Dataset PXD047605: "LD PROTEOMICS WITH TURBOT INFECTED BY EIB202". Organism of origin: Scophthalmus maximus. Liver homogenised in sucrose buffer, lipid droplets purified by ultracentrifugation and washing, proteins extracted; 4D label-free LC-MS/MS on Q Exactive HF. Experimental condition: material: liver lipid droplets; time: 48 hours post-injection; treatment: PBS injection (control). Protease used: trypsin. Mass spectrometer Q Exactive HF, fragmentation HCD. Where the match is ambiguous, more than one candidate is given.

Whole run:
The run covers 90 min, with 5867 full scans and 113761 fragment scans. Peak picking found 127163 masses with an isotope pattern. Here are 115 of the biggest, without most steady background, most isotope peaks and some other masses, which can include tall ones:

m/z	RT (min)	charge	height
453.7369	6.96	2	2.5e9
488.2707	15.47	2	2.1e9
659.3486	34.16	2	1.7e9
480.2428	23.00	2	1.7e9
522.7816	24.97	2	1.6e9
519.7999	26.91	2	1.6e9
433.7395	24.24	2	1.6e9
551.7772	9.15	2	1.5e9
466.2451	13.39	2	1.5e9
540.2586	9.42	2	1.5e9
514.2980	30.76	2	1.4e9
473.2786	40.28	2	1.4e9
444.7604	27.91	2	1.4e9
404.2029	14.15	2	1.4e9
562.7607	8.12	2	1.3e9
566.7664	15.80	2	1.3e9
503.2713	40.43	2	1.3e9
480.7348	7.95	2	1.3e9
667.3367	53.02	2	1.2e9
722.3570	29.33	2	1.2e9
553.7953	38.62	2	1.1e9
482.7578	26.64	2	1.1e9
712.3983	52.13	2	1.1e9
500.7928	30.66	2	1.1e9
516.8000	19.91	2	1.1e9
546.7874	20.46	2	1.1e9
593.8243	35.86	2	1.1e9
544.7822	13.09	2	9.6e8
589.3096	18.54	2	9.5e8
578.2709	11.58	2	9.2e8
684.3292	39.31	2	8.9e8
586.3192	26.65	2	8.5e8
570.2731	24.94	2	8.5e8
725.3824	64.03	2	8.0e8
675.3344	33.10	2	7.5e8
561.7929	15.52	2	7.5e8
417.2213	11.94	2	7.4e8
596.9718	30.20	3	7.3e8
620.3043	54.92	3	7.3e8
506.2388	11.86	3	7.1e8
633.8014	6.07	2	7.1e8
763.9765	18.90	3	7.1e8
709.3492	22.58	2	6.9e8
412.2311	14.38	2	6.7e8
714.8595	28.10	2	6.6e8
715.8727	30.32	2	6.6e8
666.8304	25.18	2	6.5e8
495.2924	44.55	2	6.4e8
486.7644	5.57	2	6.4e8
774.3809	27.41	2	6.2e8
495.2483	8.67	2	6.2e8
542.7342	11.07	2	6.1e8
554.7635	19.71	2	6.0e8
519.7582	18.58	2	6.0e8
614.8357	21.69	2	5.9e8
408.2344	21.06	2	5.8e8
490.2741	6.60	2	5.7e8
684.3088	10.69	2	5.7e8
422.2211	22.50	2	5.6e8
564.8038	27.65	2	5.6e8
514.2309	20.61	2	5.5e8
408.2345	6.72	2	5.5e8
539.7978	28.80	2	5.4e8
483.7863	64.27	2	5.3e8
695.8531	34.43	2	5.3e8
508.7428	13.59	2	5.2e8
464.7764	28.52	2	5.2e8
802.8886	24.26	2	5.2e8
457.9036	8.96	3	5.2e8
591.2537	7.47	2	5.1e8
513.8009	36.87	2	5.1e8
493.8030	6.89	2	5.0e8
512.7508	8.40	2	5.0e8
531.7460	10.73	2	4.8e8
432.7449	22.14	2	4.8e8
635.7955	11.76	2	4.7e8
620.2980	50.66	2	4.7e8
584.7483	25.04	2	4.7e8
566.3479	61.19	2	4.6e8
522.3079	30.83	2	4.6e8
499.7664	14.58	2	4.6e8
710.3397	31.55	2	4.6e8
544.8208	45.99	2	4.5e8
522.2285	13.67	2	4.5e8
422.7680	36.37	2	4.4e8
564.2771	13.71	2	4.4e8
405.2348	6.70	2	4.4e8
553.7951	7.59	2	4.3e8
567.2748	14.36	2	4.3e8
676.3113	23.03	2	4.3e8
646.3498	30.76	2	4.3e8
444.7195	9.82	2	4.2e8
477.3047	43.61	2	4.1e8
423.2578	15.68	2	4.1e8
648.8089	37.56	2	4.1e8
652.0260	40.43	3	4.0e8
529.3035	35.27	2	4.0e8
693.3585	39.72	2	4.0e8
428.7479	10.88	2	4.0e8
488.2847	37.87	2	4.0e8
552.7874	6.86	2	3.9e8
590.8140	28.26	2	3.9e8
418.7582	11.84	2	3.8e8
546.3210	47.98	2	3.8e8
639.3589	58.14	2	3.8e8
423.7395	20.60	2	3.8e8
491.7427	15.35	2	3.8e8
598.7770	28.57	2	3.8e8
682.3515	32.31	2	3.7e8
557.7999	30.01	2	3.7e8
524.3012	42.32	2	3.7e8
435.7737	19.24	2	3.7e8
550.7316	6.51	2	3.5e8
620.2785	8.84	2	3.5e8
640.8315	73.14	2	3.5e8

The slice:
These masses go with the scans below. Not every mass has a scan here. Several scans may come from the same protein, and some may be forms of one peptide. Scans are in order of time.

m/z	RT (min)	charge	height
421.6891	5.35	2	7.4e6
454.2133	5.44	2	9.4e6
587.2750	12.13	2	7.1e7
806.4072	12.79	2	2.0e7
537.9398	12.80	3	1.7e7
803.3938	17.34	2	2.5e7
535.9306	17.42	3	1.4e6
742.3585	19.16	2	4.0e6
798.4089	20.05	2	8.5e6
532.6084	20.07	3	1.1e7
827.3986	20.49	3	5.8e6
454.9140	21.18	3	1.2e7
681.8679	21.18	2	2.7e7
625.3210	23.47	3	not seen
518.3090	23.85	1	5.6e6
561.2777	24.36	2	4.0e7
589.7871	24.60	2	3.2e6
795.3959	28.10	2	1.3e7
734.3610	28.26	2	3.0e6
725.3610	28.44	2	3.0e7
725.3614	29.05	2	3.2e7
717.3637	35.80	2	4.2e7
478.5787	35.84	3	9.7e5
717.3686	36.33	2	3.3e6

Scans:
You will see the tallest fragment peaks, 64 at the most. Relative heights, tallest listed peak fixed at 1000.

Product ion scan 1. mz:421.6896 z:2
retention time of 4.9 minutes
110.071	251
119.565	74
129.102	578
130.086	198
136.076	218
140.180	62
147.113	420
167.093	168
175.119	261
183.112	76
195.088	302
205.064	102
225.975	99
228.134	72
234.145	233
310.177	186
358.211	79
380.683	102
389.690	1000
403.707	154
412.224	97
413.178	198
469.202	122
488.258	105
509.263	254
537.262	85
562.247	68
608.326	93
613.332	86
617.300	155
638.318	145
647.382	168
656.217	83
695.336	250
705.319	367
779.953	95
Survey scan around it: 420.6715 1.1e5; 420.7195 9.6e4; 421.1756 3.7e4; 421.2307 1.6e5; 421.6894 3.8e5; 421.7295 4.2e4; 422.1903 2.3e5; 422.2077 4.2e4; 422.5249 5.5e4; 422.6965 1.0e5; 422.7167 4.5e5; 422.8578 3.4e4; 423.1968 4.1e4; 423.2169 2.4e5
Fragment matches:
y1+ +K 147.113
y2+ +Y 310.177
y4+ +AQ 509.263
y5+ +E 638.318
y6+ +G 695.336
b2+ +M[Oxidation]G 205.064
y1-H2O+ 129.102
y1-NH3+ 130.086
b5-CH4SO+ 469.202
parent-CH4SO++ 389.690
parent-NH3++ 413.178
immonium Y 136.076
Candidate peptides: {"M[Oxidation]GEAQYK": 0.99}

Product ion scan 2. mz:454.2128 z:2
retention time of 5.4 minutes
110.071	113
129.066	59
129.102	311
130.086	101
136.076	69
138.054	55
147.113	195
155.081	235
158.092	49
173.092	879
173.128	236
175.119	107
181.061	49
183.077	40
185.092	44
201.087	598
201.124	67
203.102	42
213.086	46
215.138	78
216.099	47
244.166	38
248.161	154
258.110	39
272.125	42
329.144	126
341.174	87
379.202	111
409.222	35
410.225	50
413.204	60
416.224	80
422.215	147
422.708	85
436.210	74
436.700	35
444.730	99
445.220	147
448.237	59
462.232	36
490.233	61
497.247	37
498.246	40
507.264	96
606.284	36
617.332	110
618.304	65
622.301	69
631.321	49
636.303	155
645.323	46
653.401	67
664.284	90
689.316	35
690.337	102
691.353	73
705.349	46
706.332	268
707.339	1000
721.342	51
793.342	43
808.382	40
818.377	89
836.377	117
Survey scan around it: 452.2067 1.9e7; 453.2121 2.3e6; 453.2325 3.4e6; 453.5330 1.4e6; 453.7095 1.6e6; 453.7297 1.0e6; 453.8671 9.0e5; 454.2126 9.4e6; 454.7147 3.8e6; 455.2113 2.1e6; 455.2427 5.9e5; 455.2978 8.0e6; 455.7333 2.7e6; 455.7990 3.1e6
Fragment matches:
y1+ +K 147.113
y2+ +T 248.161
y3+ +M 379.202
y4+ +Q 507.264
y5+ +E 636.303
y6+ +A 707.339
y7+ +E 836.377
b2+ +AE 201.087
b3+ +A 272.125
y1-H2O+ 129.102
y1-NH3+ 130.086
y4-NH3+ 490.233
y7-H2O+ 818.377
b2-H2O+ 183.077
a2+ 173.092
internal EQ 258.110
internal AEQ 329.144
Candidate peptides: {"AEAEQMTK": 0.99}

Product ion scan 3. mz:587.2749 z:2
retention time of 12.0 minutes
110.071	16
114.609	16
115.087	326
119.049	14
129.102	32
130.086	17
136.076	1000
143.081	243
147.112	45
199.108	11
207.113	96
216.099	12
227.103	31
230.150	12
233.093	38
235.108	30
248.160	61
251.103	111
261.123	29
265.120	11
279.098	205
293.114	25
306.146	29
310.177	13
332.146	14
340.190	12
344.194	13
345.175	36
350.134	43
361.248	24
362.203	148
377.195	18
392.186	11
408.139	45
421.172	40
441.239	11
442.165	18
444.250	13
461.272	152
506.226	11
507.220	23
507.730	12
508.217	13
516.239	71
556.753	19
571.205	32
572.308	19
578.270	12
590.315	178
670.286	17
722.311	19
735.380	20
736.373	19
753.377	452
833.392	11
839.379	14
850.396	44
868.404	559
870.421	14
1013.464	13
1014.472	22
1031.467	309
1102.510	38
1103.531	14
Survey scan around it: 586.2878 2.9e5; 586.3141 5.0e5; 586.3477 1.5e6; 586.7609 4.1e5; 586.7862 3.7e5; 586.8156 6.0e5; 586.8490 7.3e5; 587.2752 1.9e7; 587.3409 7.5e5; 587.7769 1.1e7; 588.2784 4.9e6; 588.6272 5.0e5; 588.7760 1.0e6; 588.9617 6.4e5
Fragment matches:
y1+ +K 147.112
y2+ +T 248.160
y3+ +N 362.203
y4+ +V 461.272
y5+ +E 590.315
y6+ +Y 753.377
y6++ 377.195
y7+ +D 868.404
y8+ +Y 1031.467
y8++ 516.239
y9+ +A 1102.510
b2+ +AA 143.081
b3+ +Y 306.146
b4+ +D 421.172
y1-H2O+ 129.102
y1-NH3+ 130.086
y2-H2O+ 230.150
y3-H2O+ 344.194
y3-NH3+ 345.175
y4-NH3+ 444.250
y5-H2O+ 572.308
y7-H2O+ 850.396
y8-H2O+ 1013.464
y8-NH3++ 507.730
a2+ 115.087
parent-H2O++ 578.270
internal AY-CO 207.113
internal NT 216.099
internal AY 235.108
internal YD-CO 251.103
internal YE-CO 265.120
internal YD 279.098
internal YE 293.114
internal AYD 350.134
internal DYE 408.139
internal YEVN 506.226
internal YDYE 571.205
immonium Y 136.076
Candidate peptides: {"AAYDYEVNTK": 0.99}

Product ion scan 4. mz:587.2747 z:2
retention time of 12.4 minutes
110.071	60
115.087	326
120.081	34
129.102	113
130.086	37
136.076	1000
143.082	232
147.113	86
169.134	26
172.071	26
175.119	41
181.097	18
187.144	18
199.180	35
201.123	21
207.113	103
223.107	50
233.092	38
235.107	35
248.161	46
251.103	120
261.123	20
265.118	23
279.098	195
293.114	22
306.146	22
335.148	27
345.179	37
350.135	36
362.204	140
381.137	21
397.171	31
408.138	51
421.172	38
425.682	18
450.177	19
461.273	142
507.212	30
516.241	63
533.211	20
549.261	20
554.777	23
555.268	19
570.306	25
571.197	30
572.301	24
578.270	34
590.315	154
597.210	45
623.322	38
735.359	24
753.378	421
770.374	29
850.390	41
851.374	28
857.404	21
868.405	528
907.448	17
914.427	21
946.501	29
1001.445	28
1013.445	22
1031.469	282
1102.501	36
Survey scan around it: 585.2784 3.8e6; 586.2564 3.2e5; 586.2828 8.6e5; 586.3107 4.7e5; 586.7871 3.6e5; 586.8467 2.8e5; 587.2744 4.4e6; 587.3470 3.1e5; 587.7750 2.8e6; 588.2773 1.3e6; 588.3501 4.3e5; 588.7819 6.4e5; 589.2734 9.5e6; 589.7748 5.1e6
Same precursor as scan 3 and at about the same time. The peaks in common include that scan's y3+, y4+, y5+, y6+, y7+, y8+, y8++ and y9+.
Fragment matches:
y1+ +K 147.113
y2+ +T 248.161
y3+ +N 362.204
y4+ +V 461.273
y5+ +E 590.315
y6+ +Y 753.378
y7+ +D 868.405
y8+ +Y 1031.469
y8++ 516.241
y9+ +A 1102.501
b2+ +AA 143.082
b3+ +Y 306.146
b4+ +D 421.172
y1-H2O+ 129.102
y1-NH3+ 130.086
y3-NH3+ 345.179
y5-H2O+ 572.301
y7-H2O+ 850.390
y7-NH3+ 851.374
a2+ 115.087
parent-H2O++ 578.270
internal AY-CO 207.113
internal AY 235.107
internal YD-CO 251.103
internal YE-CO 265.118
internal YD 279.098
internal YE 293.114
internal AYD 350.135
internal DYE 408.138
internal DYEV 507.212
immonium Y 136.076
Candidate peptides: {"AAYDYEVNTK": 0.99}

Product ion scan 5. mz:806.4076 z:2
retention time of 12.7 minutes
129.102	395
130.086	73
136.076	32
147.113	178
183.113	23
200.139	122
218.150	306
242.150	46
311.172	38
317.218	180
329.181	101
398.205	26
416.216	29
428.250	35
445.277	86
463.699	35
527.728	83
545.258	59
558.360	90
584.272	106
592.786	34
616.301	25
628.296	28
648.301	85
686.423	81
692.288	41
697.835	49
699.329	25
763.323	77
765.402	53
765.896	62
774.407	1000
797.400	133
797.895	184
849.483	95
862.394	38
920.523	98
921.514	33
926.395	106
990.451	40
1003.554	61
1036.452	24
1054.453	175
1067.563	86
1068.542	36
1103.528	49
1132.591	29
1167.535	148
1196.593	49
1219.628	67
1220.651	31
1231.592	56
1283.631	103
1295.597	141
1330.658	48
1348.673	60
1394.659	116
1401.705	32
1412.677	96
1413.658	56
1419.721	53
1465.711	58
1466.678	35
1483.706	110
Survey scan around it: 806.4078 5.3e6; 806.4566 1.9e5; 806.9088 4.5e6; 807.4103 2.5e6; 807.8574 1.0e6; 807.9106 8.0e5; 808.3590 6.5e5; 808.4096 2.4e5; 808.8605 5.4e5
Fragment matches:
y1+ +K 147.113
y2+ +A 218.150
y3+ +V 317.218
y4+ +Q 445.277
y5+ +L 558.360
y6+ +Q 686.423
y7+ +Y 849.483
y8+ +A 920.523
y9+ +M[Oxidation] 1067.563
y10+ +E 1196.593
y11+ +S 1283.631
y12+ +E 1412.677
y13+ +A 1483.706
b2+ +KA 200.139
b3+ +E 329.181
b4+ +S 416.216
b5+ +E 545.258
b6+ +M[Oxidation] 692.288
b7+ +A 763.323
b8+ +Y 926.395
b8++ 463.699
b9+ +Q 1054.453
b9++ 527.728
b10+ +L 1167.535
b10++ 584.272
b11+ +Q 1295.597
b11++ 648.301
b12+ +V 1394.659
b12++ 697.835
b13+ +A 1465.711
y1-H2O+ 129.102
y1-NH3+ 130.086
y4-NH3+ 428.250
y9-CH4SO+ 1003.554
y11-CH4SO+ 1219.628
y12-CH4SO+ 1348.673
y13-CH4SO+ 1419.721
y13-NH3+ 1466.678
b2-NH3+ 183.113
b3-H2O+ 311.172
b4-H2O+ 398.205
b6-CH4SO+ 628.296
b7-CH4SO+ 699.329
b8-CH4SO+ 862.394
b9-CH4SO+ 990.451
b9-H2O+ 1036.452
b11-CH4SO+ 1231.592
b12-CH4SO+ 1330.658
b13-CH4SO+ 1401.705
parent-CH4SO++ 774.407
parent-H2O++ 797.400
parent-NH3++ 797.895
internal QL 242.150
immonium Y 136.076
Candidate peptides: {"KAESEM[Oxidation]AYQLQVAK": 0.99}

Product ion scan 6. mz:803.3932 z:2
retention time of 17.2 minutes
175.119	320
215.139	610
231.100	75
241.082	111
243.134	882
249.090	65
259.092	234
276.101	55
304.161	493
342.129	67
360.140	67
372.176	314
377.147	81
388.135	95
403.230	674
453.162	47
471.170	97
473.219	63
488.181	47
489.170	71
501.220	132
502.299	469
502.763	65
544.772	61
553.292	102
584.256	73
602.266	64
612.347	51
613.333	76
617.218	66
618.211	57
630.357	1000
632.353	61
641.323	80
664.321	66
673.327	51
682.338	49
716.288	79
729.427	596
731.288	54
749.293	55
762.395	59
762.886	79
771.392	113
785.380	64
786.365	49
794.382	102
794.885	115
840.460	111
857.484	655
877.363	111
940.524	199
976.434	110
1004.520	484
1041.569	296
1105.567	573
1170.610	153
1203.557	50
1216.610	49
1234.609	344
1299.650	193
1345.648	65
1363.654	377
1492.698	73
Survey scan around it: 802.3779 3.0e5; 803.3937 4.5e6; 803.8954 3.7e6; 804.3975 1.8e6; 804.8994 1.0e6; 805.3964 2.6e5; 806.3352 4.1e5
Fragment matches:
y1+ +R 175.119
y2+ +E 304.161
y3+ +V 403.230
y4+ +V 502.299
y5+ +Q 630.357
y6+ +V 729.427
y7+ +Q 857.484
y8+ +M[Oxidation] 1004.520
y8++ 502.763
y9+ +T 1105.567
y9++ 553.292
y10+ +E 1234.609
y11+ +E 1363.654
y12+ +E 1492.698
b2+ +IE 243.134
b3+ +E 372.176
b4+ +E 501.220
b5+ +T 602.266
b7+ +M[Oxidation]Q 877.363
b8+ +V 976.434
b10+ +QV 1203.557
y5-H2O+ 612.347
y5-NH3+ 613.333
y7-NH3+ 840.460
y8-CH4SO+ 940.524
y9-CH4SO+ 1041.569
y9-NH3++ 544.772
y10-CH4SO+ 1170.610
y11-CH4SO+ 1299.650
y11-H2O+ 1345.648
y11-H2O++ 673.327
b5-H2O+ 584.256
b6-H2O+ 731.288
a2+ 215.139
parent-CH4SO++ 771.392
parent-H2O++ 794.382
parent-NH3++ 794.885
internal EE-H2O 241.082
internal TM[Oxidation] 249.090
internal EE 259.092
internal M[Oxidation]Q 276.101
internal EET-H2O 342.129
internal EET 360.140
internal TM[Oxidation]Q 377.147
internal EEE 388.135
Candidate peptides: {"IEEETM[Oxidation]QVQVVER": 0.99}

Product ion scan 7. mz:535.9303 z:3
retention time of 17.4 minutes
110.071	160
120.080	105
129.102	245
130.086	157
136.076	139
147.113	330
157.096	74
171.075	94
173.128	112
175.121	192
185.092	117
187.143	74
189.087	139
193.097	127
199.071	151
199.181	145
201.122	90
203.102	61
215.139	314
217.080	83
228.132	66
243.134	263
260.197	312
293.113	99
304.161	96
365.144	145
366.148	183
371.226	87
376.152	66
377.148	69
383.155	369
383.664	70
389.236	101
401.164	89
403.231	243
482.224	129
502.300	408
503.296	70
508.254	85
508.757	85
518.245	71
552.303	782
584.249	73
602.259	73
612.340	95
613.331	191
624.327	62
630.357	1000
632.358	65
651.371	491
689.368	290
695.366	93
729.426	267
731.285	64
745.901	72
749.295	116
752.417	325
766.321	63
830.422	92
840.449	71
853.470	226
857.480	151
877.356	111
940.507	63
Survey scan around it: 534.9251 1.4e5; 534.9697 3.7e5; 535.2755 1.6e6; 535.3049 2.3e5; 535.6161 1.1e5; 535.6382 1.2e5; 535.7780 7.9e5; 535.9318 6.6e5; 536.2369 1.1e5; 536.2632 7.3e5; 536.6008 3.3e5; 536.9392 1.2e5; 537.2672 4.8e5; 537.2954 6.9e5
The same neutral mass as scan 6, in a different charge state and at about the same time. Shared peaks include scan 6's b7+, y1+, y2+, y3+, y4+, y5+, y6+ and y7+.
Fragment matches:
y1+ +R 175.121
y2+ +E 304.161
y3+ +V 403.231
y4+ +V 502.300
y5+ +Q 630.357
y6+ +V 729.426
y7+ +Q 857.480
b2+ +IE 243.134
b5+ +EET 602.259
b6+ +M[Oxidation] 749.295
b7+ +Q 877.356
y5-H2O+ 612.340
y5-NH3+ 613.331
y7-NH3+ 840.449
b5-H2O+ 584.249
b6-H2O+ 731.285
a2+ 215.139
internal TM[Oxidation]Q 377.148
Candidate peptides: {"IEEETM[Oxidation]QVQVVER": 0.99}
Apparently also in the isolation window: ESTTVYELK (2+), giving y1+ 147.113, b2+ 217.080, y2+ 260.197, y3+ 389.236, b5+ 518.245, y4+ 552.303, y5+ 651.371, y6+ 752.417, y7+ 853.470

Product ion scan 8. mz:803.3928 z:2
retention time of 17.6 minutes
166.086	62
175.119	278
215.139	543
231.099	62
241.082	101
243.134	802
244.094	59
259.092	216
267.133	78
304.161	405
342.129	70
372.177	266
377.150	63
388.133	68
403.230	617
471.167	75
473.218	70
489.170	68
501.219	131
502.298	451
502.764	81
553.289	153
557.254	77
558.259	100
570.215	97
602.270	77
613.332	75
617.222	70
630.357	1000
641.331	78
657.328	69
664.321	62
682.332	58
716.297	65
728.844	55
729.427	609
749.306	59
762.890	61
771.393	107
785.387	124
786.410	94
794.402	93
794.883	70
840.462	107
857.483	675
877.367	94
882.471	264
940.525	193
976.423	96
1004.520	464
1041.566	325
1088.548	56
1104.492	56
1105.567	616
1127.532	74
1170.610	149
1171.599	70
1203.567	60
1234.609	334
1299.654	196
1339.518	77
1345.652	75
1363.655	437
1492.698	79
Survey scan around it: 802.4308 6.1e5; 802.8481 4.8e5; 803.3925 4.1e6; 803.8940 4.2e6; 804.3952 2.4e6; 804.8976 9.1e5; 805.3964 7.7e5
Same precursor as scan 6 and at about the same time. Recurring here: scan 6's y7+, y8+, y8++, y9+, y9++, y10+, y11+ and y12+.
Fragment matches:
y1+ +R 175.119
y2+ +E 304.161
y3+ +V 403.230
y4+ +V 502.298
y5+ +Q 630.357
y6+ +V 729.427
y7+ +Q 857.483
y8+ +M[Oxidation] 1004.520
y8++ 502.764
y9+ +T 1105.567
y9++ 553.289
y10+ +E 1234.609
y11+ +E 1363.655
y11++ 682.332
y12+ +E 1492.698
b2+ +IE 243.134
b3+ +E 372.177
b4+ +E 501.219
b5+ +T 602.270
b6+ +M[Oxidation] 749.306
b7+ +Q 877.367
b8+ +V 976.423
b9+ +Q 1104.492
b10+ +V 1203.567
y5-NH3+ 613.332
y7-NH3+ 840.462
y8-CH4SO+ 940.525
y9-CH4SO+ 1041.566
y9-NH3+ 1088.548
y10-CH4SO+ 1170.610
y11-CH4SO+ 1299.654
y11-H2O+ 1345.652
a2+ 215.139
parent-CH4SO++ 771.393
parent-NH3++ 794.883
internal ET 231.099
internal EE-H2O 241.082
internal EE 259.092
internal TM[Oxidation]Q 377.150
internal EEE 388.133
Candidate peptides: {"IEEETM[Oxidation]QVQVVER": 0.99}

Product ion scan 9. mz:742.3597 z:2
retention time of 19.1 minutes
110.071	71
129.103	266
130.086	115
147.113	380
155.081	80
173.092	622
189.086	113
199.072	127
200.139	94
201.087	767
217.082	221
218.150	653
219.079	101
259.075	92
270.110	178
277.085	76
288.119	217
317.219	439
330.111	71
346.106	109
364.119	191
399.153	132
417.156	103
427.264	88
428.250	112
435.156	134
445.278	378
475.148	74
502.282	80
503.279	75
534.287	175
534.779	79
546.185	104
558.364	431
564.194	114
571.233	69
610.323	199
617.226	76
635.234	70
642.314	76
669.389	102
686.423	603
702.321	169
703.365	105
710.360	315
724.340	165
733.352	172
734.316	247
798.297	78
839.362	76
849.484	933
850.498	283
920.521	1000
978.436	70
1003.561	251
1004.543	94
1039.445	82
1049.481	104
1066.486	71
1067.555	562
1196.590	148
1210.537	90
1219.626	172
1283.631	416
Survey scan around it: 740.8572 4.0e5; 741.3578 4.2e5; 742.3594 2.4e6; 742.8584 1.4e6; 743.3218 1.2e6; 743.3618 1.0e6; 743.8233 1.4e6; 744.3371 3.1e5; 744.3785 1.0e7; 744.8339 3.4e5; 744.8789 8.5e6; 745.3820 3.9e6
Against scan 5, the neutral mass is about 128.10 Da lighter. The peaks in common include scan 5's y4+, y5+, y6+, y7+, y8+, y9+, y10+ and y11+. Shifted by that mass: that scan's b3+ to 201.087 (b2+ here), b4+ to 288.119 (b3+ here), b6+ to 564.194 (b5+ here), b7+ to 635.234 (b6+ here), b8+ to 798.297 (b7+ here).
Fragment matches:
y1+ +K 147.113
y2+ +A 218.150
y3+ +V 317.219
y4+ +Q 445.278
y5+ +L 558.364
y6+ +Q 686.423
y7+ +Y 849.484
y8+ +A 920.521
y9+ +M[Oxidation] 1067.555
y9++ 534.287
y10+ +E 1196.590
y11+ +S 1283.631
y11++ 642.314
b2+ +AE 201.087
b3+ +S 288.119
b5+ +EM[Oxidation] 564.194
b6+ +A 635.234
b7+ +Y 798.297
b9+ +QL 1039.445
y1-H2O+ 129.103
y1-NH3+ 130.086
y2-H2O+ 200.139
y4-H2O+ 427.264
y4-NH3+ 428.250
y6-NH3+ 669.389
y9-CH4SO+ 1003.561
y9-CH4SO++ 502.282
y11-CH4SO+ 1219.626
y11-CH4SO++ 610.323
b3-H2O+ 270.110
b4-H2O+ 399.153
b5-H2O+ 546.185
b6-CH4SO+ 571.233
b6-H2O+ 617.226
a2+ 173.092
parent-CH4SO++ 710.360
parent-H2O++ 733.352
internal ES-CO 189.086
internal ES-H2O 199.072
internal ES 217.082
internal M[Oxidation]A 219.079
internal EM[Oxidation]-H2O 259.075
internal EM[Oxidation] 277.085
internal SEM[Oxidation]-H2O 346.106
internal SEM[Oxidation] 364.119
internal SEM[Oxidation]A 435.156
Candidate peptides: {"AESEM[Oxidation]AYQLQVAK": 0.99}

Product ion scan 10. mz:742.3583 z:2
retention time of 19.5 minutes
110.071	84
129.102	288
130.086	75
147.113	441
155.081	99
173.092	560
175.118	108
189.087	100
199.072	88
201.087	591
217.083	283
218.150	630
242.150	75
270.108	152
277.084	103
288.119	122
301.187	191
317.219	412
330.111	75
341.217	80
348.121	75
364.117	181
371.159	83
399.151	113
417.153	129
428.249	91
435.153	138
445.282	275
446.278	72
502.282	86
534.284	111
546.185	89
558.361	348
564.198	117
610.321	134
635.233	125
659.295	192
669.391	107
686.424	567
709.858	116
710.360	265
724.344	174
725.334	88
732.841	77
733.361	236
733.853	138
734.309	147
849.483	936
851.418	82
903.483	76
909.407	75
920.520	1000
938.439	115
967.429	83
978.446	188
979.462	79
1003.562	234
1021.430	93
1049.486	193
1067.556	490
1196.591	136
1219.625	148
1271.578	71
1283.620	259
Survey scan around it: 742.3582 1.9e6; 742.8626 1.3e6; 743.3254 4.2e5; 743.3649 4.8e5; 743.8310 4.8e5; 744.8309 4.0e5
Same precursor as scan 9 and at about the same time. Recurring here: scan 9's y5+, y6+, y7+, y8+, y9+, y9++, y10+ and y11+.
Fragment matches:
y1+ +K 147.113
y2+ +A 218.150
y3+ +V 317.219
y4+ +Q 445.282
y5+ +L 558.361
y6+ +Q 686.424
y7+ +Y 849.483
y8+ +A 920.520
y9+ +M[Oxidation] 1067.556
y9++ 534.284
y10+ +E 1196.591
y11+ +S 1283.620
b2+ +AE 201.087
b3+ +S 288.119
b5+ +EM[Oxidation] 564.198
b6+ +A 635.233
y1-H2O+ 129.102
y1-NH3+ 130.086
y4-NH3+ 428.249
y6-NH3+ 669.391
y9-CH4SO+ 1003.562
y9-CH4SO++ 502.282
y11-CH4SO+ 1219.625
b3-H2O+ 270.108
b4-H2O+ 399.151
b5-H2O+ 546.185
b9-H2O+ 1021.430
a2+ 173.092
parent-CH4SO++ 710.360
parent-H2O++ 733.361
internal ES-CO 189.087
internal ES-H2O 199.072
internal ES 217.083
internal QL 242.150
internal EM[Oxidation] 277.084
internal EM[Oxidation]A-H2O 330.111
internal LQV 341.217
internal EM[Oxidation]A 348.121
internal SEM[Oxidation] 364.117
internal SEM[Oxidation]A 435.153
Candidate peptides: {"AESEM[Oxidation]AYQLQVAK": 0.99}

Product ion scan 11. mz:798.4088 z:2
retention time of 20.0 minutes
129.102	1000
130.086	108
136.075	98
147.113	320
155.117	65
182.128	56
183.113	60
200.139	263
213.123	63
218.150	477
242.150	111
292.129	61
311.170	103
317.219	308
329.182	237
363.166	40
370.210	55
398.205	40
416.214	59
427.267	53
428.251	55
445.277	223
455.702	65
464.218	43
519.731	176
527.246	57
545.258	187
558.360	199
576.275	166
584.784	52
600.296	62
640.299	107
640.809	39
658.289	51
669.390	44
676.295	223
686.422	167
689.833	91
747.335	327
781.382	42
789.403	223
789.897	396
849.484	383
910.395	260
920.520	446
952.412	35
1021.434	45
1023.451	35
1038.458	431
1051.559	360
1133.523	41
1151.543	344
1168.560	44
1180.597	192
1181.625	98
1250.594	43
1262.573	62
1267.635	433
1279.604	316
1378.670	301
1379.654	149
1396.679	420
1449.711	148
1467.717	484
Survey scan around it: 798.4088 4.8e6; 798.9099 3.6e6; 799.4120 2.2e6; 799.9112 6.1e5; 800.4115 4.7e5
Compared with scan 5, this peptide measures about 16.00 Da lighter. Shared peaks include that scan's y1+, y2+, y3+, y4+, y5+, y6+, y7+ and y8+. Moved by the same mass, divided by the ion's charge: scan 5's b6+ to 676.295, b7+ to 747.335, b8+ to 910.395, b8++ to 455.702, b9+ to 1038.458.
Fragment matches:
y1+ +K 147.113
y2+ +A 218.150
y3+ +V 317.219
y4+ +Q 445.277
y5+ +L 558.360
y6+ +Q 686.422
y7+ +Y 849.484
y8+ +A 920.520
y9+ +M 1051.559
y10+ +E 1180.597
y11+ +S 1267.635
y12+ +E 1396.679
y13+ +A 1467.717
b2+ +KA 200.139
b3+ +E 329.182
b4+ +S 416.214
b5+ +E 545.258
b6+ +M 676.295
b7+ +A 747.335
b8+ +Y 910.395
b8++ 455.702
b9+ +Q 1038.458
b9++ 519.731
b10+ +L 1151.543
b10++ 576.275
b11+ +Q 1279.604
b11++ 640.299
b12+ +V 1378.670
b12++ 689.833
b13+ +A 1449.711
y1-H2O+ 129.102
y1-NH3+ 130.086
y4-H2O+ 427.267
y4-NH3+ 428.251
y6-NH3+ 669.390
y12-NH3+ 1379.654
b2-H2O+ 182.128
b2-NH3+ 183.113
b3-H2O+ 311.170
b4-H2O+ 398.205
b5-H2O+ 527.246
b6-H2O+ 658.289
b9-NH3+ 1021.434
b10-H2O+ 1133.523
b11-NH3+ 1262.573
parent-H2O++ 789.403
parent-NH3++ 789.897
internal QL 242.150
internal YQ 292.129
internal AYQ 363.166
internal QLQ 370.210
immonium Y 136.075
Candidate peptides: {"KAESEMAYQLQVAK": 0.99}

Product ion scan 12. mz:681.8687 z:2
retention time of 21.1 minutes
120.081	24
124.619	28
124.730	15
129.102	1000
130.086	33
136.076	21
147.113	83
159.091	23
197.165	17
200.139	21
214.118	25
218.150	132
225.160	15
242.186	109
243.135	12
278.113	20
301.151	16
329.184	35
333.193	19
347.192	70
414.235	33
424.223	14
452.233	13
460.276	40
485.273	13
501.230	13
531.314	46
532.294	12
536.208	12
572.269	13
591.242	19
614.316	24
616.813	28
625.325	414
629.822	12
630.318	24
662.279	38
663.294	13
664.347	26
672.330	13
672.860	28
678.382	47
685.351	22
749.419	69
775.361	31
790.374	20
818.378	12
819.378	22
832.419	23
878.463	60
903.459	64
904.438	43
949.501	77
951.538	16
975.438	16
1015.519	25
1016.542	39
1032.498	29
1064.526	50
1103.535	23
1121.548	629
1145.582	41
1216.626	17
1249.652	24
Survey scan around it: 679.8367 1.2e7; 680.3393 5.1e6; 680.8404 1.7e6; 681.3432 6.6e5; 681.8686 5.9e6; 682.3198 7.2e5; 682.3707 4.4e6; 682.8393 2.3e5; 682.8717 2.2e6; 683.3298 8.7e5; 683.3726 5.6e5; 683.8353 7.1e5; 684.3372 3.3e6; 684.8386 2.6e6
Fragment matches:
y1+ +K 147.113
y2+ +A 218.150
y3+ +E 347.192
y4+ +I 460.276
y5+ +A 531.314
y6+ +F 678.382
y7+ +A 749.419
y8+ +E 878.463
y9+ +A 949.501
y10+ +D 1064.526
y11+ +G 1121.548
y12+ +K 1249.652
y12++ 625.325
b2+ +IK 242.186
b4+ +GD 414.235
b5+ +A 485.273
b6+ +E 614.316
b7+ +A 685.351
b8+ +F 832.419
b9+ +A 903.459
b9++ 452.233
b10+ +I 1016.542
b11+ +E 1145.582
b12+ +A 1216.626
y1-H2O+ 129.102
y1-NH3+ 130.086
y2-H2O+ 200.139
y3-H2O+ 329.184
y11-H2O+ 1103.535
y12-NH3++ 616.813
b2-NH3+ 225.160
parent-H2O++ 672.860
internal IE 243.135
internal KGD 301.151
immonium F 120.081
Candidate peptides: {"IKGDAEAFAIEAK": 0.99}

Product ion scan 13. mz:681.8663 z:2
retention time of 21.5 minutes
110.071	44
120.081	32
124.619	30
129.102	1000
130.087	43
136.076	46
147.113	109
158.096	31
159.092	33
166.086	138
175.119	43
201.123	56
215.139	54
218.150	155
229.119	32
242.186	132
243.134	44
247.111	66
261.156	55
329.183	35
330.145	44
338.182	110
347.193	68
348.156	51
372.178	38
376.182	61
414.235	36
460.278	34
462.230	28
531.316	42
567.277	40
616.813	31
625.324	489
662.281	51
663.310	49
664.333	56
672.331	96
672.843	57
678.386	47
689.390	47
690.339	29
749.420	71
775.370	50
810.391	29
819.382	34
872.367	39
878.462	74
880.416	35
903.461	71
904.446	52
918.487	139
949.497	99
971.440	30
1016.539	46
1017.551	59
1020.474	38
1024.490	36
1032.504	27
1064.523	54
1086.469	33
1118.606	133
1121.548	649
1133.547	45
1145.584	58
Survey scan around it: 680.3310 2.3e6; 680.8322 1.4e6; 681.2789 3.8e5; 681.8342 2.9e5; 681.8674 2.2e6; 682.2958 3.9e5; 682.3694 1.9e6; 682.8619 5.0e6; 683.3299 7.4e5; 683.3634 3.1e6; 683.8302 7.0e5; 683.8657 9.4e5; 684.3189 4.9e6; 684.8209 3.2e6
The same precursor as scan 12 and at about the same time. Recurring here: that scan's y5+, y6+, y7+, y8+, y9+, y10+, y11+ and y12++.
Fragment matches:
y1+ +K 147.113
y2+ +A 218.150
y3+ +E 347.193
y4+ +I 460.278
y5+ +A 531.316
y6+ +F 678.386
y7+ +A 749.420
y8+ +E 878.462
y9+ +A 949.497
y10+ +D 1064.523
y11+ +G 1121.548
y12++ +K 625.324
b2+ +IK 242.186
b4+ +GD 414.235
b9+ 903.461
b10+ +I 1016.539
b11+ +E 1145.584
y1-H2O+ 129.102
y1-NH3+ 130.087
y2-NH3+ 201.123
y3-H2O+ 329.183
y12-NH3++ 616.813
internal IE-CO 215.139
internal IE 243.134
internal EAF-H2O 330.145
internal EAF 348.156
immonium F 120.081
Candidate peptides: {"IKGDAEAFAIEAK": 0.99}

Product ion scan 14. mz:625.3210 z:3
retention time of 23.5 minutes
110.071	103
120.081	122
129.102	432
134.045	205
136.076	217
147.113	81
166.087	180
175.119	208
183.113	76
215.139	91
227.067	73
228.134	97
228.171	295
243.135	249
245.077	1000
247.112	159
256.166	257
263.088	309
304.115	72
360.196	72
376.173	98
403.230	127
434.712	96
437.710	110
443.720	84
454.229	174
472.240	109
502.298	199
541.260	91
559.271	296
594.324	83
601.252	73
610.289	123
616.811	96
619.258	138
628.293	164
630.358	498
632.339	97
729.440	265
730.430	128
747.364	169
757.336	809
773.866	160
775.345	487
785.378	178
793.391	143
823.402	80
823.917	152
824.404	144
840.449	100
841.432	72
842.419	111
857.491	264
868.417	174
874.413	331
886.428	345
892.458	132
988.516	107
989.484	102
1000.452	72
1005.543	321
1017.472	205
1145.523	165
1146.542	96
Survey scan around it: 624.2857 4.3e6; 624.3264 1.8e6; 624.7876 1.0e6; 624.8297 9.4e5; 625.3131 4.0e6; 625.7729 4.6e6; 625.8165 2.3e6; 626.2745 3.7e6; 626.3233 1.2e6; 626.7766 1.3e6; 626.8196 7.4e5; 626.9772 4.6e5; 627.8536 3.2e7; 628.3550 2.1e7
Compared with scan 6, the neutral mass is about 268.17 Da heavier. Shared peaks include scan 6's y1+, y3+, y4+, y5+ and y7+. Moved by the same mass: that scan's b7+ to 1145.523 (b9+ here).
Fragment matches:
y1+ +R 175.119
y3+ +VE 403.230
y4+ +V 502.298
y5+ +Q 630.358
y7+ +QV 857.491
y8+ +M 988.516
b6+ 785.378
b7+ +T 886.428
b7++ 443.720
b8+ +M 1017.472
b9+ +Q 1145.523
y7-NH3+ 840.449
b7-H2O+ 868.417
b7-H2O++ 434.712
Candidate peptides: {"QRIEEETMQVQVVER": 0.99}

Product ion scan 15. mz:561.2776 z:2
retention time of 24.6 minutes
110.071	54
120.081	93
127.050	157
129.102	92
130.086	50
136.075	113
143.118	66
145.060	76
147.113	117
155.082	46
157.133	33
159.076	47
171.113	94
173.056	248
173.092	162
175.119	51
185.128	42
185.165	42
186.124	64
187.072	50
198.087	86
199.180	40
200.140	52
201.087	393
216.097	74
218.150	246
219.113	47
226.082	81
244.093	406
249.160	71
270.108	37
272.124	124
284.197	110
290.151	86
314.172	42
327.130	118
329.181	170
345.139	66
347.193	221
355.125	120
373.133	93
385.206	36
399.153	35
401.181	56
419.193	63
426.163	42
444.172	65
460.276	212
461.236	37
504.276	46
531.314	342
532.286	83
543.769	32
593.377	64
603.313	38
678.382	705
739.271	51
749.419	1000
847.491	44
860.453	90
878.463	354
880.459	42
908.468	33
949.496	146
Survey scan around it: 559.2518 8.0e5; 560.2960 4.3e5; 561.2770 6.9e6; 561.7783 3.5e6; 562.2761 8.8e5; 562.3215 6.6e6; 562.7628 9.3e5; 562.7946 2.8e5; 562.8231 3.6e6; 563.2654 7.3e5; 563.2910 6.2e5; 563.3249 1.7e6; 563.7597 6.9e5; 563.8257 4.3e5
Against scan 13, the neutral mass is about 241.18 Da lighter. The peaks in common include scan 13's y2+, y3+, y4+, y5+, y6+, y7+, y8+ and y9+. Shifted by that mass: that scan's b4+ to 173.056 (b2+ here).
Fragment matches:
y1+ +K 147.113
y2+ +A 218.150
y3+ +E 347.193
y4+ +I 460.276
y5+ +A 531.314
y6+ +F 678.382
y7+ +A 749.419
y8+ +E 878.463
y9+ +A 949.496
b2+ +GD 173.056
b3+ +A 244.093
b4+ +E 373.133
b5+ +A 444.172
y1-H2O+ 129.102
y1-NH3+ 130.086
y2-H2O+ 200.140
y3-H2O+ 329.181
y8-H2O+ 860.453
b3-H2O+ 226.082
b4-H2O+ 355.125
b5-H2O+ 426.163
a2+ 145.060
a3+ 216.097
a4+ 345.139
internal AI-CO 157.133
internal DA-CO 159.076
internal AE-CO 173.092
internal AI 185.128
internal DA 187.072
internal AE 201.087
internal AF 219.113
internal AEA 272.124
internal AFA 290.151
internal AIE 314.172
internal AIEA 385.206
internal AEAF 419.193
internal FAIE 461.236
immonium F 120.081
Candidate peptides: {"GDAEAFAIEAK": 0.99}

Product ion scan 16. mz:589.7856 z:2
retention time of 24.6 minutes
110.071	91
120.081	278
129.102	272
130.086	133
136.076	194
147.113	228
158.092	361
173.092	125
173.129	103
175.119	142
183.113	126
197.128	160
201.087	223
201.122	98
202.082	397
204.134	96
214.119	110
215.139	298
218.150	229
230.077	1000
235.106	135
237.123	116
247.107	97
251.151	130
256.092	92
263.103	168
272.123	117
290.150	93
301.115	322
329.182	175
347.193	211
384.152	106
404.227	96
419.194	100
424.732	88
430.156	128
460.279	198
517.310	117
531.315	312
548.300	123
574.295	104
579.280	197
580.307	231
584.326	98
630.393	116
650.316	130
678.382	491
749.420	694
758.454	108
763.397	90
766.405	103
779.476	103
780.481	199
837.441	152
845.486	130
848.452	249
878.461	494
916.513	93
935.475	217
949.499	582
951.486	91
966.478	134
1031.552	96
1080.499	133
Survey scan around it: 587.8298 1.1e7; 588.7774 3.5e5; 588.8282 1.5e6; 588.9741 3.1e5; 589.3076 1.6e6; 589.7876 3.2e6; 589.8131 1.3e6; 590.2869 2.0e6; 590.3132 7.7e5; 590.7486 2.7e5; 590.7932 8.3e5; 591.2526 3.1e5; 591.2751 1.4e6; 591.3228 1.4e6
Against scan 15, this peptide measures about 57.02 Da heavier. The peaks in common include that scan's y2+, y3+, y4+, y5+, y6+, y7+, y8+ and y9+. Moved by the same mass: scan 15's b2+ to 230.077, b3+ to 301.115, b4+ to 430.156.
Fragment matches:
y1+ +K 147.113
y2+ +A 218.150
y3+ +E 347.193
y4+ +I 460.279
y5+ +A 531.315
y6+ +F 678.382
y7+ +A 749.420
y8+ +E 878.461
y9+ +A 949.499
b2+ +[Carbamidomethyl]-GD 230.077
b3+ +A 301.115
b4+ +E 430.156
y1-H2O+ 129.102
y1-NH3+ 130.086
y2-NH3+ 201.122
y3-H2O+ 329.182
a2+ 202.082
internal AE-CO 173.092
internal AE 201.087
internal AEA 272.123
internal AFA 290.150
internal AEAF 419.194
immonium F 120.081
Candidate peptides: {"[Carbamidomethyl]-GDAEAFAIEAK": 0.70}

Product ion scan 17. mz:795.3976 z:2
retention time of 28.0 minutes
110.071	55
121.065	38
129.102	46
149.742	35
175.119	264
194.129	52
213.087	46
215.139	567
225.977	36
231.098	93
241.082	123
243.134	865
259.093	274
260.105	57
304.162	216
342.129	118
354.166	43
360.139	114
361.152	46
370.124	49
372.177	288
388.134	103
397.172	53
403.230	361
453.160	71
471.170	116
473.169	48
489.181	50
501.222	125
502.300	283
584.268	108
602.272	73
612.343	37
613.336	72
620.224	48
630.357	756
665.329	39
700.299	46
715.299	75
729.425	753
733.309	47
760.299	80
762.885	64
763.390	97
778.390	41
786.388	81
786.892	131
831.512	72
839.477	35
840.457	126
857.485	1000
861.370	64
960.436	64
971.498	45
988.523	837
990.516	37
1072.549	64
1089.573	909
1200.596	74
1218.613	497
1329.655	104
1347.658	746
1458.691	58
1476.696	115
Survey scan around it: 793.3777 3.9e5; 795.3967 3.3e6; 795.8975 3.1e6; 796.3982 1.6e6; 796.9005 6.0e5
Relative to scan 7, the neutral mass is about 15.99 Da lighter. The peaks in common include that scan's b5+, y1+, y2+, y3+, y4+, y5+, y6+ and y7+. Moved by the same mass: scan 7's b6+ to 733.309, b7+ to 861.370.
Fragment matches:
y1+ +R 175.119
y2+ +E 304.162
y3+ +V 403.230
y4+ +V 502.300
y5+ +Q 630.357
y6+ +V 729.425
y7+ +Q 857.485
y8+ +M 988.523
y9+ +T 1089.573
y10+ +E 1218.613
y11+ +E 1347.658
y12+ +E 1476.696
b2+ +IE 243.134
b3+ +E 372.177
b4+ +E 501.222
b5+ +T 602.272
b6+ +M 733.309
b7+ +Q 861.370
b8+ +V 960.436
y5-H2O+ 612.343
y5-NH3+ 613.336
y7-H2O+ 839.477
y7-NH3+ 840.457
y8-NH3+ 971.498
y9-NH3+ 1072.549
y10-H2O+ 1200.596
y11-H2O+ 1329.655
y11-H2O++ 665.329
y12-H2O+ 1458.691
b3-H2O+ 354.166
b6-H2O+ 715.299
a2+ 215.139
parent-H2O++ 786.388
internal ET-H2O 213.087
internal ET 231.098
internal EE-H2O 241.082
internal EE 259.093
internal MQ 260.105
internal EET-H2O 342.129
internal EET 360.139
internal TMQ 361.152
internal EEE-H2O 370.124
internal EEE 388.134
internal EEET 489.181
parent-H2O++ isotope 786.892
Candidate peptides: {"IEEETMQVQVVER": 0.99}

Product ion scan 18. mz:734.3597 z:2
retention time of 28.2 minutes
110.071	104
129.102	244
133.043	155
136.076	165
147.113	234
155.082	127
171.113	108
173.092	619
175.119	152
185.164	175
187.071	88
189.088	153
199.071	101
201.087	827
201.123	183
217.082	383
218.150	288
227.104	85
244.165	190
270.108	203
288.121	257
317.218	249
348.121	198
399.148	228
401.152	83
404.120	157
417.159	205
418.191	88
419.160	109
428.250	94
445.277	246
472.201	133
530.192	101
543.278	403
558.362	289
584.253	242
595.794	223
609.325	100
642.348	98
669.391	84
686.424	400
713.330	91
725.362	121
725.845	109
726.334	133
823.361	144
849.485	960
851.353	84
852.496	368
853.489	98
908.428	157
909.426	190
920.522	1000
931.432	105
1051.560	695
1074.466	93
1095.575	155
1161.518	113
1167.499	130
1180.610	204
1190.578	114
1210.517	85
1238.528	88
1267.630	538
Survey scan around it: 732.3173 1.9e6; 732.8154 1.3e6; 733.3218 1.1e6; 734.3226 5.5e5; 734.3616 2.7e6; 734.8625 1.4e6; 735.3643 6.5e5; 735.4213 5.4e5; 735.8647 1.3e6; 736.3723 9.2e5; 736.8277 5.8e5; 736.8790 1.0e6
Against scan 10, this peptide measures about 16.00 Da lighter. Recurring here: scan 10's y1+, y2+, y3+, y4+, y5+, y6+, y7+ and y8+. Moved by the same mass: scan 10's y9+ to 1051.560, y10+ to 1180.610, y11+ to 1267.630.
Fragment matches:
y1+ +K 147.113
y2+ +A 218.150
y3+ +V 317.218
y4+ +Q 445.277
y5+ +L 558.362
y6+ +Q 686.424
y7+ +Y 849.485
y8+ +A 920.522
y9+ +M 1051.560
y10+ +E 1180.610
y11+ +S 1267.630
b2+ +AE 201.087
b3+ +S 288.121
b4+ +E 417.159
y1-H2O+ 129.102
y2-NH3+ 201.123
y4-NH3+ 428.250
y6-NH3+ 669.391
b3-H2O+ 270.108
b4-H2O+ 399.148
b5-H2O+ 530.192
a2+ 173.092
parent-H2O++ 725.362
parent-NH3++ 725.845
internal VA 171.113
internal ES-CO 189.088
internal ES-H2O 199.071
internal ES 217.082
internal SEM 348.121
internal SEMA 419.160
immonium Y 136.076
Candidate peptides: {"AESEMAYQLQVAK": 0.99}
Apparently also in the isolation window: VLC[Carbamidomethyl]GGEPIVPSDPK (2+), giving y2+ 244.165, y5+ 543.278, y6+ 642.348, b7+ 713.330, y11+ 1095.575

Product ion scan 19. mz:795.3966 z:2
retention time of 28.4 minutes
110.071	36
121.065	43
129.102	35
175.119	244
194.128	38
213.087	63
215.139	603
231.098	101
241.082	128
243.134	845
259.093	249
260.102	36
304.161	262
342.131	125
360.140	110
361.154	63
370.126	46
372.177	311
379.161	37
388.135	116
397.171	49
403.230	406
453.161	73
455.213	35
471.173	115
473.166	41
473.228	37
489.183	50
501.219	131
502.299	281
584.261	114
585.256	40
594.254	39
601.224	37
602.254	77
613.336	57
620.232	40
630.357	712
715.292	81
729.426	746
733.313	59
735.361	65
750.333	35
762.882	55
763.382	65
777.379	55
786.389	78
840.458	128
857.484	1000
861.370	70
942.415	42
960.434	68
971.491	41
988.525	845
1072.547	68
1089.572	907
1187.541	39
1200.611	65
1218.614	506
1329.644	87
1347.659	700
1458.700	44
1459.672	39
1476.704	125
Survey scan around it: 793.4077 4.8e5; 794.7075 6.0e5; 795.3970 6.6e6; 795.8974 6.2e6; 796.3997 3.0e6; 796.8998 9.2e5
The same precursor as scan 17 and at about the same time. Shared peaks include that scan's y5+, y6+, y7+, y8+, y9+, y10+, y11+ and y12+.
Fragment matches:
y1+ +R 175.119
y2+ +E 304.161
y3+ +V 403.230
y4+ +V 502.299
y5+ +Q 630.357
y6+ +V 729.426
y7+ +Q 857.484
y8+ +M 988.525
y9+ +T 1089.572
y10+ +E 1218.614
y11+ +E 1347.659
y12+ +E 1476.704
b2+ +IE 243.134
b3+ +E 372.177
b4+ +E 501.219
b6+ +TM 733.313
b7+ +Q 861.370
b8+ +V 960.434
y5-NH3+ 613.336
y7-NH3+ 840.458
y8-NH3+ 971.491
y9-NH3+ 1072.547
y10-H2O+ 1200.611
y11-H2O+ 1329.644
y12-H2O+ 1458.700
y12-NH3+ 1459.672
b5-H2O+ 584.261
b6-H2O+ 715.292
b8-H2O+ 942.415
a2+ 215.139
parent-H2O++ 786.389
internal ET-H2O 213.087
internal ET 231.098
internal EE-H2O 241.082
internal EE 259.093
internal EET-H2O 342.131
internal EET 360.140
internal TMQ 361.154
internal EEE-H2O 370.126
internal EEE 388.135
internal EEET 489.183
Candidate peptides: {"IEEETMQVQVVER": 0.99}

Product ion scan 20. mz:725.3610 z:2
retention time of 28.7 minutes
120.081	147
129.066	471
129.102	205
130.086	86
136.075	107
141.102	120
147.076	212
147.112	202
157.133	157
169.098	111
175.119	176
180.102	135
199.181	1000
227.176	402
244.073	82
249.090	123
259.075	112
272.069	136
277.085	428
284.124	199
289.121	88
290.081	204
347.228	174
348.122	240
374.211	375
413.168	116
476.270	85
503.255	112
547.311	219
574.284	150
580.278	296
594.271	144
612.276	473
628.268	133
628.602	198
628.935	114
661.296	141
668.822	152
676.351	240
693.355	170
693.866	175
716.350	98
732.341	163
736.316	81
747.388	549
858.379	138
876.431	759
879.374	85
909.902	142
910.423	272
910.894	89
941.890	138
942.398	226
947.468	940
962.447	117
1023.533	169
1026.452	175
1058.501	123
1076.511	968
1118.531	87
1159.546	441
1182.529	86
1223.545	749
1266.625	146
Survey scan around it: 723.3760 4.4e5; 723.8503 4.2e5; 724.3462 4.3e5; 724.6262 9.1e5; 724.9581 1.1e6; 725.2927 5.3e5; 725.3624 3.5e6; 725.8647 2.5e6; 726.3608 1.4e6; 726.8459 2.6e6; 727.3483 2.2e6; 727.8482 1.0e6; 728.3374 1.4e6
Fragment matches:
y1+ +K 147.112
y3+ +SI 347.228
y4+ +E 476.270
y5+ +A 547.311
y6+ +E 676.351
y7+ +A 747.388
y8+ +E 876.431
y9+ +A 947.468
y10+ +E 1076.511
y11+ +M[Oxidation] 1223.545
y11++ 612.276
y12++ +I 668.822
b2+ +LI 227.176
b3+ +M[Oxidation] 374.211
b4+ +E 503.255
y1-H2O+ 129.102
y1-NH3+ 130.086
y10-H2O+ 1058.501
y11-CH4SO+ 1159.546
y11-CH4SO++ 580.278
a2+ 199.181
parent-H2O++ 716.350
internal M[Oxidation]E-CO 249.090
internal M[Oxidation]E-H2O 259.075
internal M[Oxidation]E 277.085
internal M[Oxidation]EA 348.122
Candidate peptides: {"LIM[Oxidation]EAEAEAESIK": 0.99}
Apparently also in the isolation window: EC[Carbamidomethyl]PADEC[Carbamidomethyl]GAGVFM[Oxidation]ASHFDR (3+), giving y1+ 175.119, b2+ 290.081, y6+ 732.341, y7+ 879.374, y8+ 1026.452, y10+ 1182.529

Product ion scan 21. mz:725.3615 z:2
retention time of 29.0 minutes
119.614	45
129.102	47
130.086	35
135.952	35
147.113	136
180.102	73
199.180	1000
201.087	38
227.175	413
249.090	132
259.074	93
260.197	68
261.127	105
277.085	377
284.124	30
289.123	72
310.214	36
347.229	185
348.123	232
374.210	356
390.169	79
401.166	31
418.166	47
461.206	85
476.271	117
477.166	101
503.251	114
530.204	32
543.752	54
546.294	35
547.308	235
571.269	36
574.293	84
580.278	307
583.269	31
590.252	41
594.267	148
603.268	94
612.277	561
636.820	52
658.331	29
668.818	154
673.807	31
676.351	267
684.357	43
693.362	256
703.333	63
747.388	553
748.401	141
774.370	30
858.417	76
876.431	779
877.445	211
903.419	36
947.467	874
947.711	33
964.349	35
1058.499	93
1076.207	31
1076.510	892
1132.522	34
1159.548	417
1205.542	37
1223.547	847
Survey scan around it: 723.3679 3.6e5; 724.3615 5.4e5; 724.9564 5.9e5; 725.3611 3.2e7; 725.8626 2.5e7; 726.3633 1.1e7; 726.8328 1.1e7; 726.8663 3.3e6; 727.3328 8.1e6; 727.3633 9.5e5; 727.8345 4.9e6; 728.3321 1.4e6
The same precursor as scan 20 and at about the same time. The peaks in common include scan 20's y6+, y7+, y8+, y9+, y10+, y11+, y11++ and y12++.
Fragment matches:
y1+ +K 147.113
y2+ +I 260.197
y3+ +S 347.229
y4+ +E 476.271
y5+ +A 547.308
y6+ +E 676.351
y7+ +A 747.388
y8+ +E 876.431
y9+ +A 947.467
y10+ +E 1076.510
y11+ +M[Oxidation] 1223.547
y11++ 612.277
y12++ +I 668.818
b2+ +LI 227.175
b3+ +M[Oxidation] 374.210
b4+ +E 503.251
b5+ +A 574.293
b6+ +E 703.333
b7+ +A 774.370
b8+ +E 903.419
y1-H2O+ 129.102
y1-NH3+ 130.086
y8-H2O+ 858.417
y10-H2O+ 1058.499
y11-CH4SO+ 1159.548
y11-H2O+ 1205.542
y11-CH4SO++ 580.278
y11-H2O++ 603.268
y12-CH4SO++ 636.820
b3-CH4SO+ 310.214
a2+ 199.180
a5+ 546.294
parent-CH4SO++ 693.362
internal EA 201.087
internal M[Oxidation]E-CO 249.090
internal M[Oxidation]E-H2O 259.074
internal IM[Oxidation] 261.127
internal M[Oxidation]E 277.085
internal M[Oxidation]EA 348.123
internal IM[Oxidation]E 390.169
internal EAEA 401.166
internal IM[Oxidation]EA 461.206
internal M[Oxidation]EAE 477.166
Candidate peptides: {"LIM[Oxidation]EAEAEAESIK": 0.99}

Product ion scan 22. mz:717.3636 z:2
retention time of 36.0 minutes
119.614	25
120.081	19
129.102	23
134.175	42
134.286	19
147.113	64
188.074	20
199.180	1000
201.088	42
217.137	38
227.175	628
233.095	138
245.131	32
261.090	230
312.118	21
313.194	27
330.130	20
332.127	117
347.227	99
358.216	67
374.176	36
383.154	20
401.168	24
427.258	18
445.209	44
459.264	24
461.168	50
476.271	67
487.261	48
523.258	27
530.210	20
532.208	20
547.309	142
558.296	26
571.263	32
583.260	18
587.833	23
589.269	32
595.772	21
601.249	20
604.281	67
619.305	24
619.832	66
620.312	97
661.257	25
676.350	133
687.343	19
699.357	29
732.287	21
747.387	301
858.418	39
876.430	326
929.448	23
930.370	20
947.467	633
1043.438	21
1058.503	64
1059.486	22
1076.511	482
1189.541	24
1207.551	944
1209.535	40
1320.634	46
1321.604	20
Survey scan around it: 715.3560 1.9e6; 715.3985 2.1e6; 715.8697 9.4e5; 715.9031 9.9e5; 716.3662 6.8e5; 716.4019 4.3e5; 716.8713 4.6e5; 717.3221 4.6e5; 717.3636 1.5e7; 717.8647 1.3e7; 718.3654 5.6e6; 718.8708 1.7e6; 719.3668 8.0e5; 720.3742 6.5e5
Against scan 20, the neutral mass is about 15.99 Da lighter. Recurring here: scan 20's y3+, y4+, y5+, y6+, y7+, y8+, y9+ and y10+. Moved by the same mass, divided by the ion's charge: that scan's b3+ to 358.216, b4+ to 487.261, y11+ to 1207.551, y11++ to 604.281.
Fragment matches:
y1+ +K 147.113
y3+ +SI 347.227
y4+ +E 476.271
y5+ +A 547.309
y6+ +E 676.350
y7+ +A 747.387
y8+ +E 876.430
y9+ +A 947.467
y10+ +E 1076.511
y11+ +M 1207.551
y11++ 604.281
y12+ +I 1320.634
b2+ +LI 227.175
b3+ +M 358.216
b4+ +E 487.261
b5+ +A 558.296
b6+ +E 687.343
y1-H2O+ 129.102
y8-H2O+ 858.418
y10-H2O+ 1058.503
y10-NH3+ 1059.486
y11-H2O+ 1189.541
a2+ 199.180
a4+ 459.264
internal EA 201.088
internal IM-CO 217.137
internal ME-CO 233.095
internal IM 245.131
internal ME 261.090
internal EAE-H2O 312.118
internal EAE 330.130
internal MEA 332.127
internal IME 374.176
internal EAEA 401.168
internal IMEA 445.209
internal MEAE 461.168
Candidate peptides: {"LIMEAEAEAESIK": 0.99}

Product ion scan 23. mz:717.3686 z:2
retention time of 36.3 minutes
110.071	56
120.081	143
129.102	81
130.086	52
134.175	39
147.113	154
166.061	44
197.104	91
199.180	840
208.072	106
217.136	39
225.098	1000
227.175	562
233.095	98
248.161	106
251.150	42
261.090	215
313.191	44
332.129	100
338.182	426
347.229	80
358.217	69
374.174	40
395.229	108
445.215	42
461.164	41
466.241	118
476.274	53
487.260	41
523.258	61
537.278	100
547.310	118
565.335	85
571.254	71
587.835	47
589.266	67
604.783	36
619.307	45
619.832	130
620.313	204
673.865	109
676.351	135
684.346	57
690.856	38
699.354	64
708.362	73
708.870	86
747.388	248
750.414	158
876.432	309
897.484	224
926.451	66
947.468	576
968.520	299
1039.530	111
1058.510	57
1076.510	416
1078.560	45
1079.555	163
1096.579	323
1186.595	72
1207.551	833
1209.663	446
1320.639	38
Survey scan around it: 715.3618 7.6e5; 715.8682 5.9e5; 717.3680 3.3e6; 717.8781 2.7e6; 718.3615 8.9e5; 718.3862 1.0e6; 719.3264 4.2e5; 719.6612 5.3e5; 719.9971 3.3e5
Same precursor as scan 22 and at about the same time. Shared peaks include scan 22's y5+, y6+, y7+, y8+, y9+, y10+, y11+ and y12+.
Fragment matches:
y1+ +K 147.113
y3+ +SI 347.229
y4+ +E 476.274
y5+ +A 547.310
y6+ +E 676.351
y7+ +A 747.388
y8+ +E 876.432
y9+ +A 947.468
y10+ +E 1076.510
y11+ +M 1207.551
y12+ +I 1320.639
b2+ +LI 227.175
b3+ +M 358.217
b4+ +E 487.260
y1-H2O+ 129.102
y1-NH3+ 130.086
y10-H2O+ 1058.510
a2+ 199.180
parent-H2O++ 708.362
internal ME-CO 233.095
internal ME 261.090
internal MEA 332.129
internal IME 374.174
internal IMEA 445.215
parent-H2O++ isotope 708.870
Candidate peptides: {"LIMEAEAEAESIK": 0.90}

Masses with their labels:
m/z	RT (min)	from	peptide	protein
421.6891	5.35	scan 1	M[Oxidation]GEAQYK	flot1b
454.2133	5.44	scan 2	AEAEQMTK	flot1b
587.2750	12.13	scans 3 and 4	AAYDYEVNTK	flot1b
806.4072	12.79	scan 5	KAESEM[Oxidation]AYQLQVAK	flot1b
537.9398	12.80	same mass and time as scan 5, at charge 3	KAESEM[Oxidation]AYQLQVAK	flot1b
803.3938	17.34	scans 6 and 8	IEEETM[Oxidation]QVQVVER	flot1b
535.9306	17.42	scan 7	IEEETM[Oxidation]QVQVVER	flot1b
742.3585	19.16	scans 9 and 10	AESEM[Oxidation]AYQLQVAK	flot1b
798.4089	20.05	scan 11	KAESEMAYQLQVAK	flot1b
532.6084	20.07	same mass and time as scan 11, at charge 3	KAESEMAYQLQVAK	flot1b
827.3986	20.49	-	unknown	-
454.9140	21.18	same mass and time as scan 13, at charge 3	IKGDAEAFAIEAK	flot1b
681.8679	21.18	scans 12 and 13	IKGDAEAFAIEAK	flot1b
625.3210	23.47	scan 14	QRIEEETMQVQVVER	flot1b
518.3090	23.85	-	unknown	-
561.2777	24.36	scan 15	GDAEAFAIEAK	flot1b
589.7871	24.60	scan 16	[Carbamidomethyl]-GDAEAFAIEAK (uncertain)	flot1b, if the peptide is right
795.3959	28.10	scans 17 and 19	IEEETMQVQVVER	flot1b
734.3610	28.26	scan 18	AESEMAYQLQVAK	flot1b
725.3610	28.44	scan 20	LIM[Oxidation]EAEAEAESIK	flot1b
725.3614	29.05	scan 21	LIM[Oxidation]EAEAEAESIK	flot1b
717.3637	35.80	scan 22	LIMEAEAEAESIK	flot1b
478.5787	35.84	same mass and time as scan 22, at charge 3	LIMEAEAEAESIK	flot1b
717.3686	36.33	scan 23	LIMEAEAEAESIK	flot1b

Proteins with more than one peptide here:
- Scans 1, 2, 3, 4, 5, 6, 7, 8, 9, 10, 11, 12, 13, 14, 15, 17, 18, 19, 20, 21, 22 and 23: 10 peptides of Flotillin (flot1b, A0A2U9AXL7). These scans cover residues 178-184, 221-244, 247-261, 305-330 and 333-340 of its 427 residues. Scan 16 may belong here too.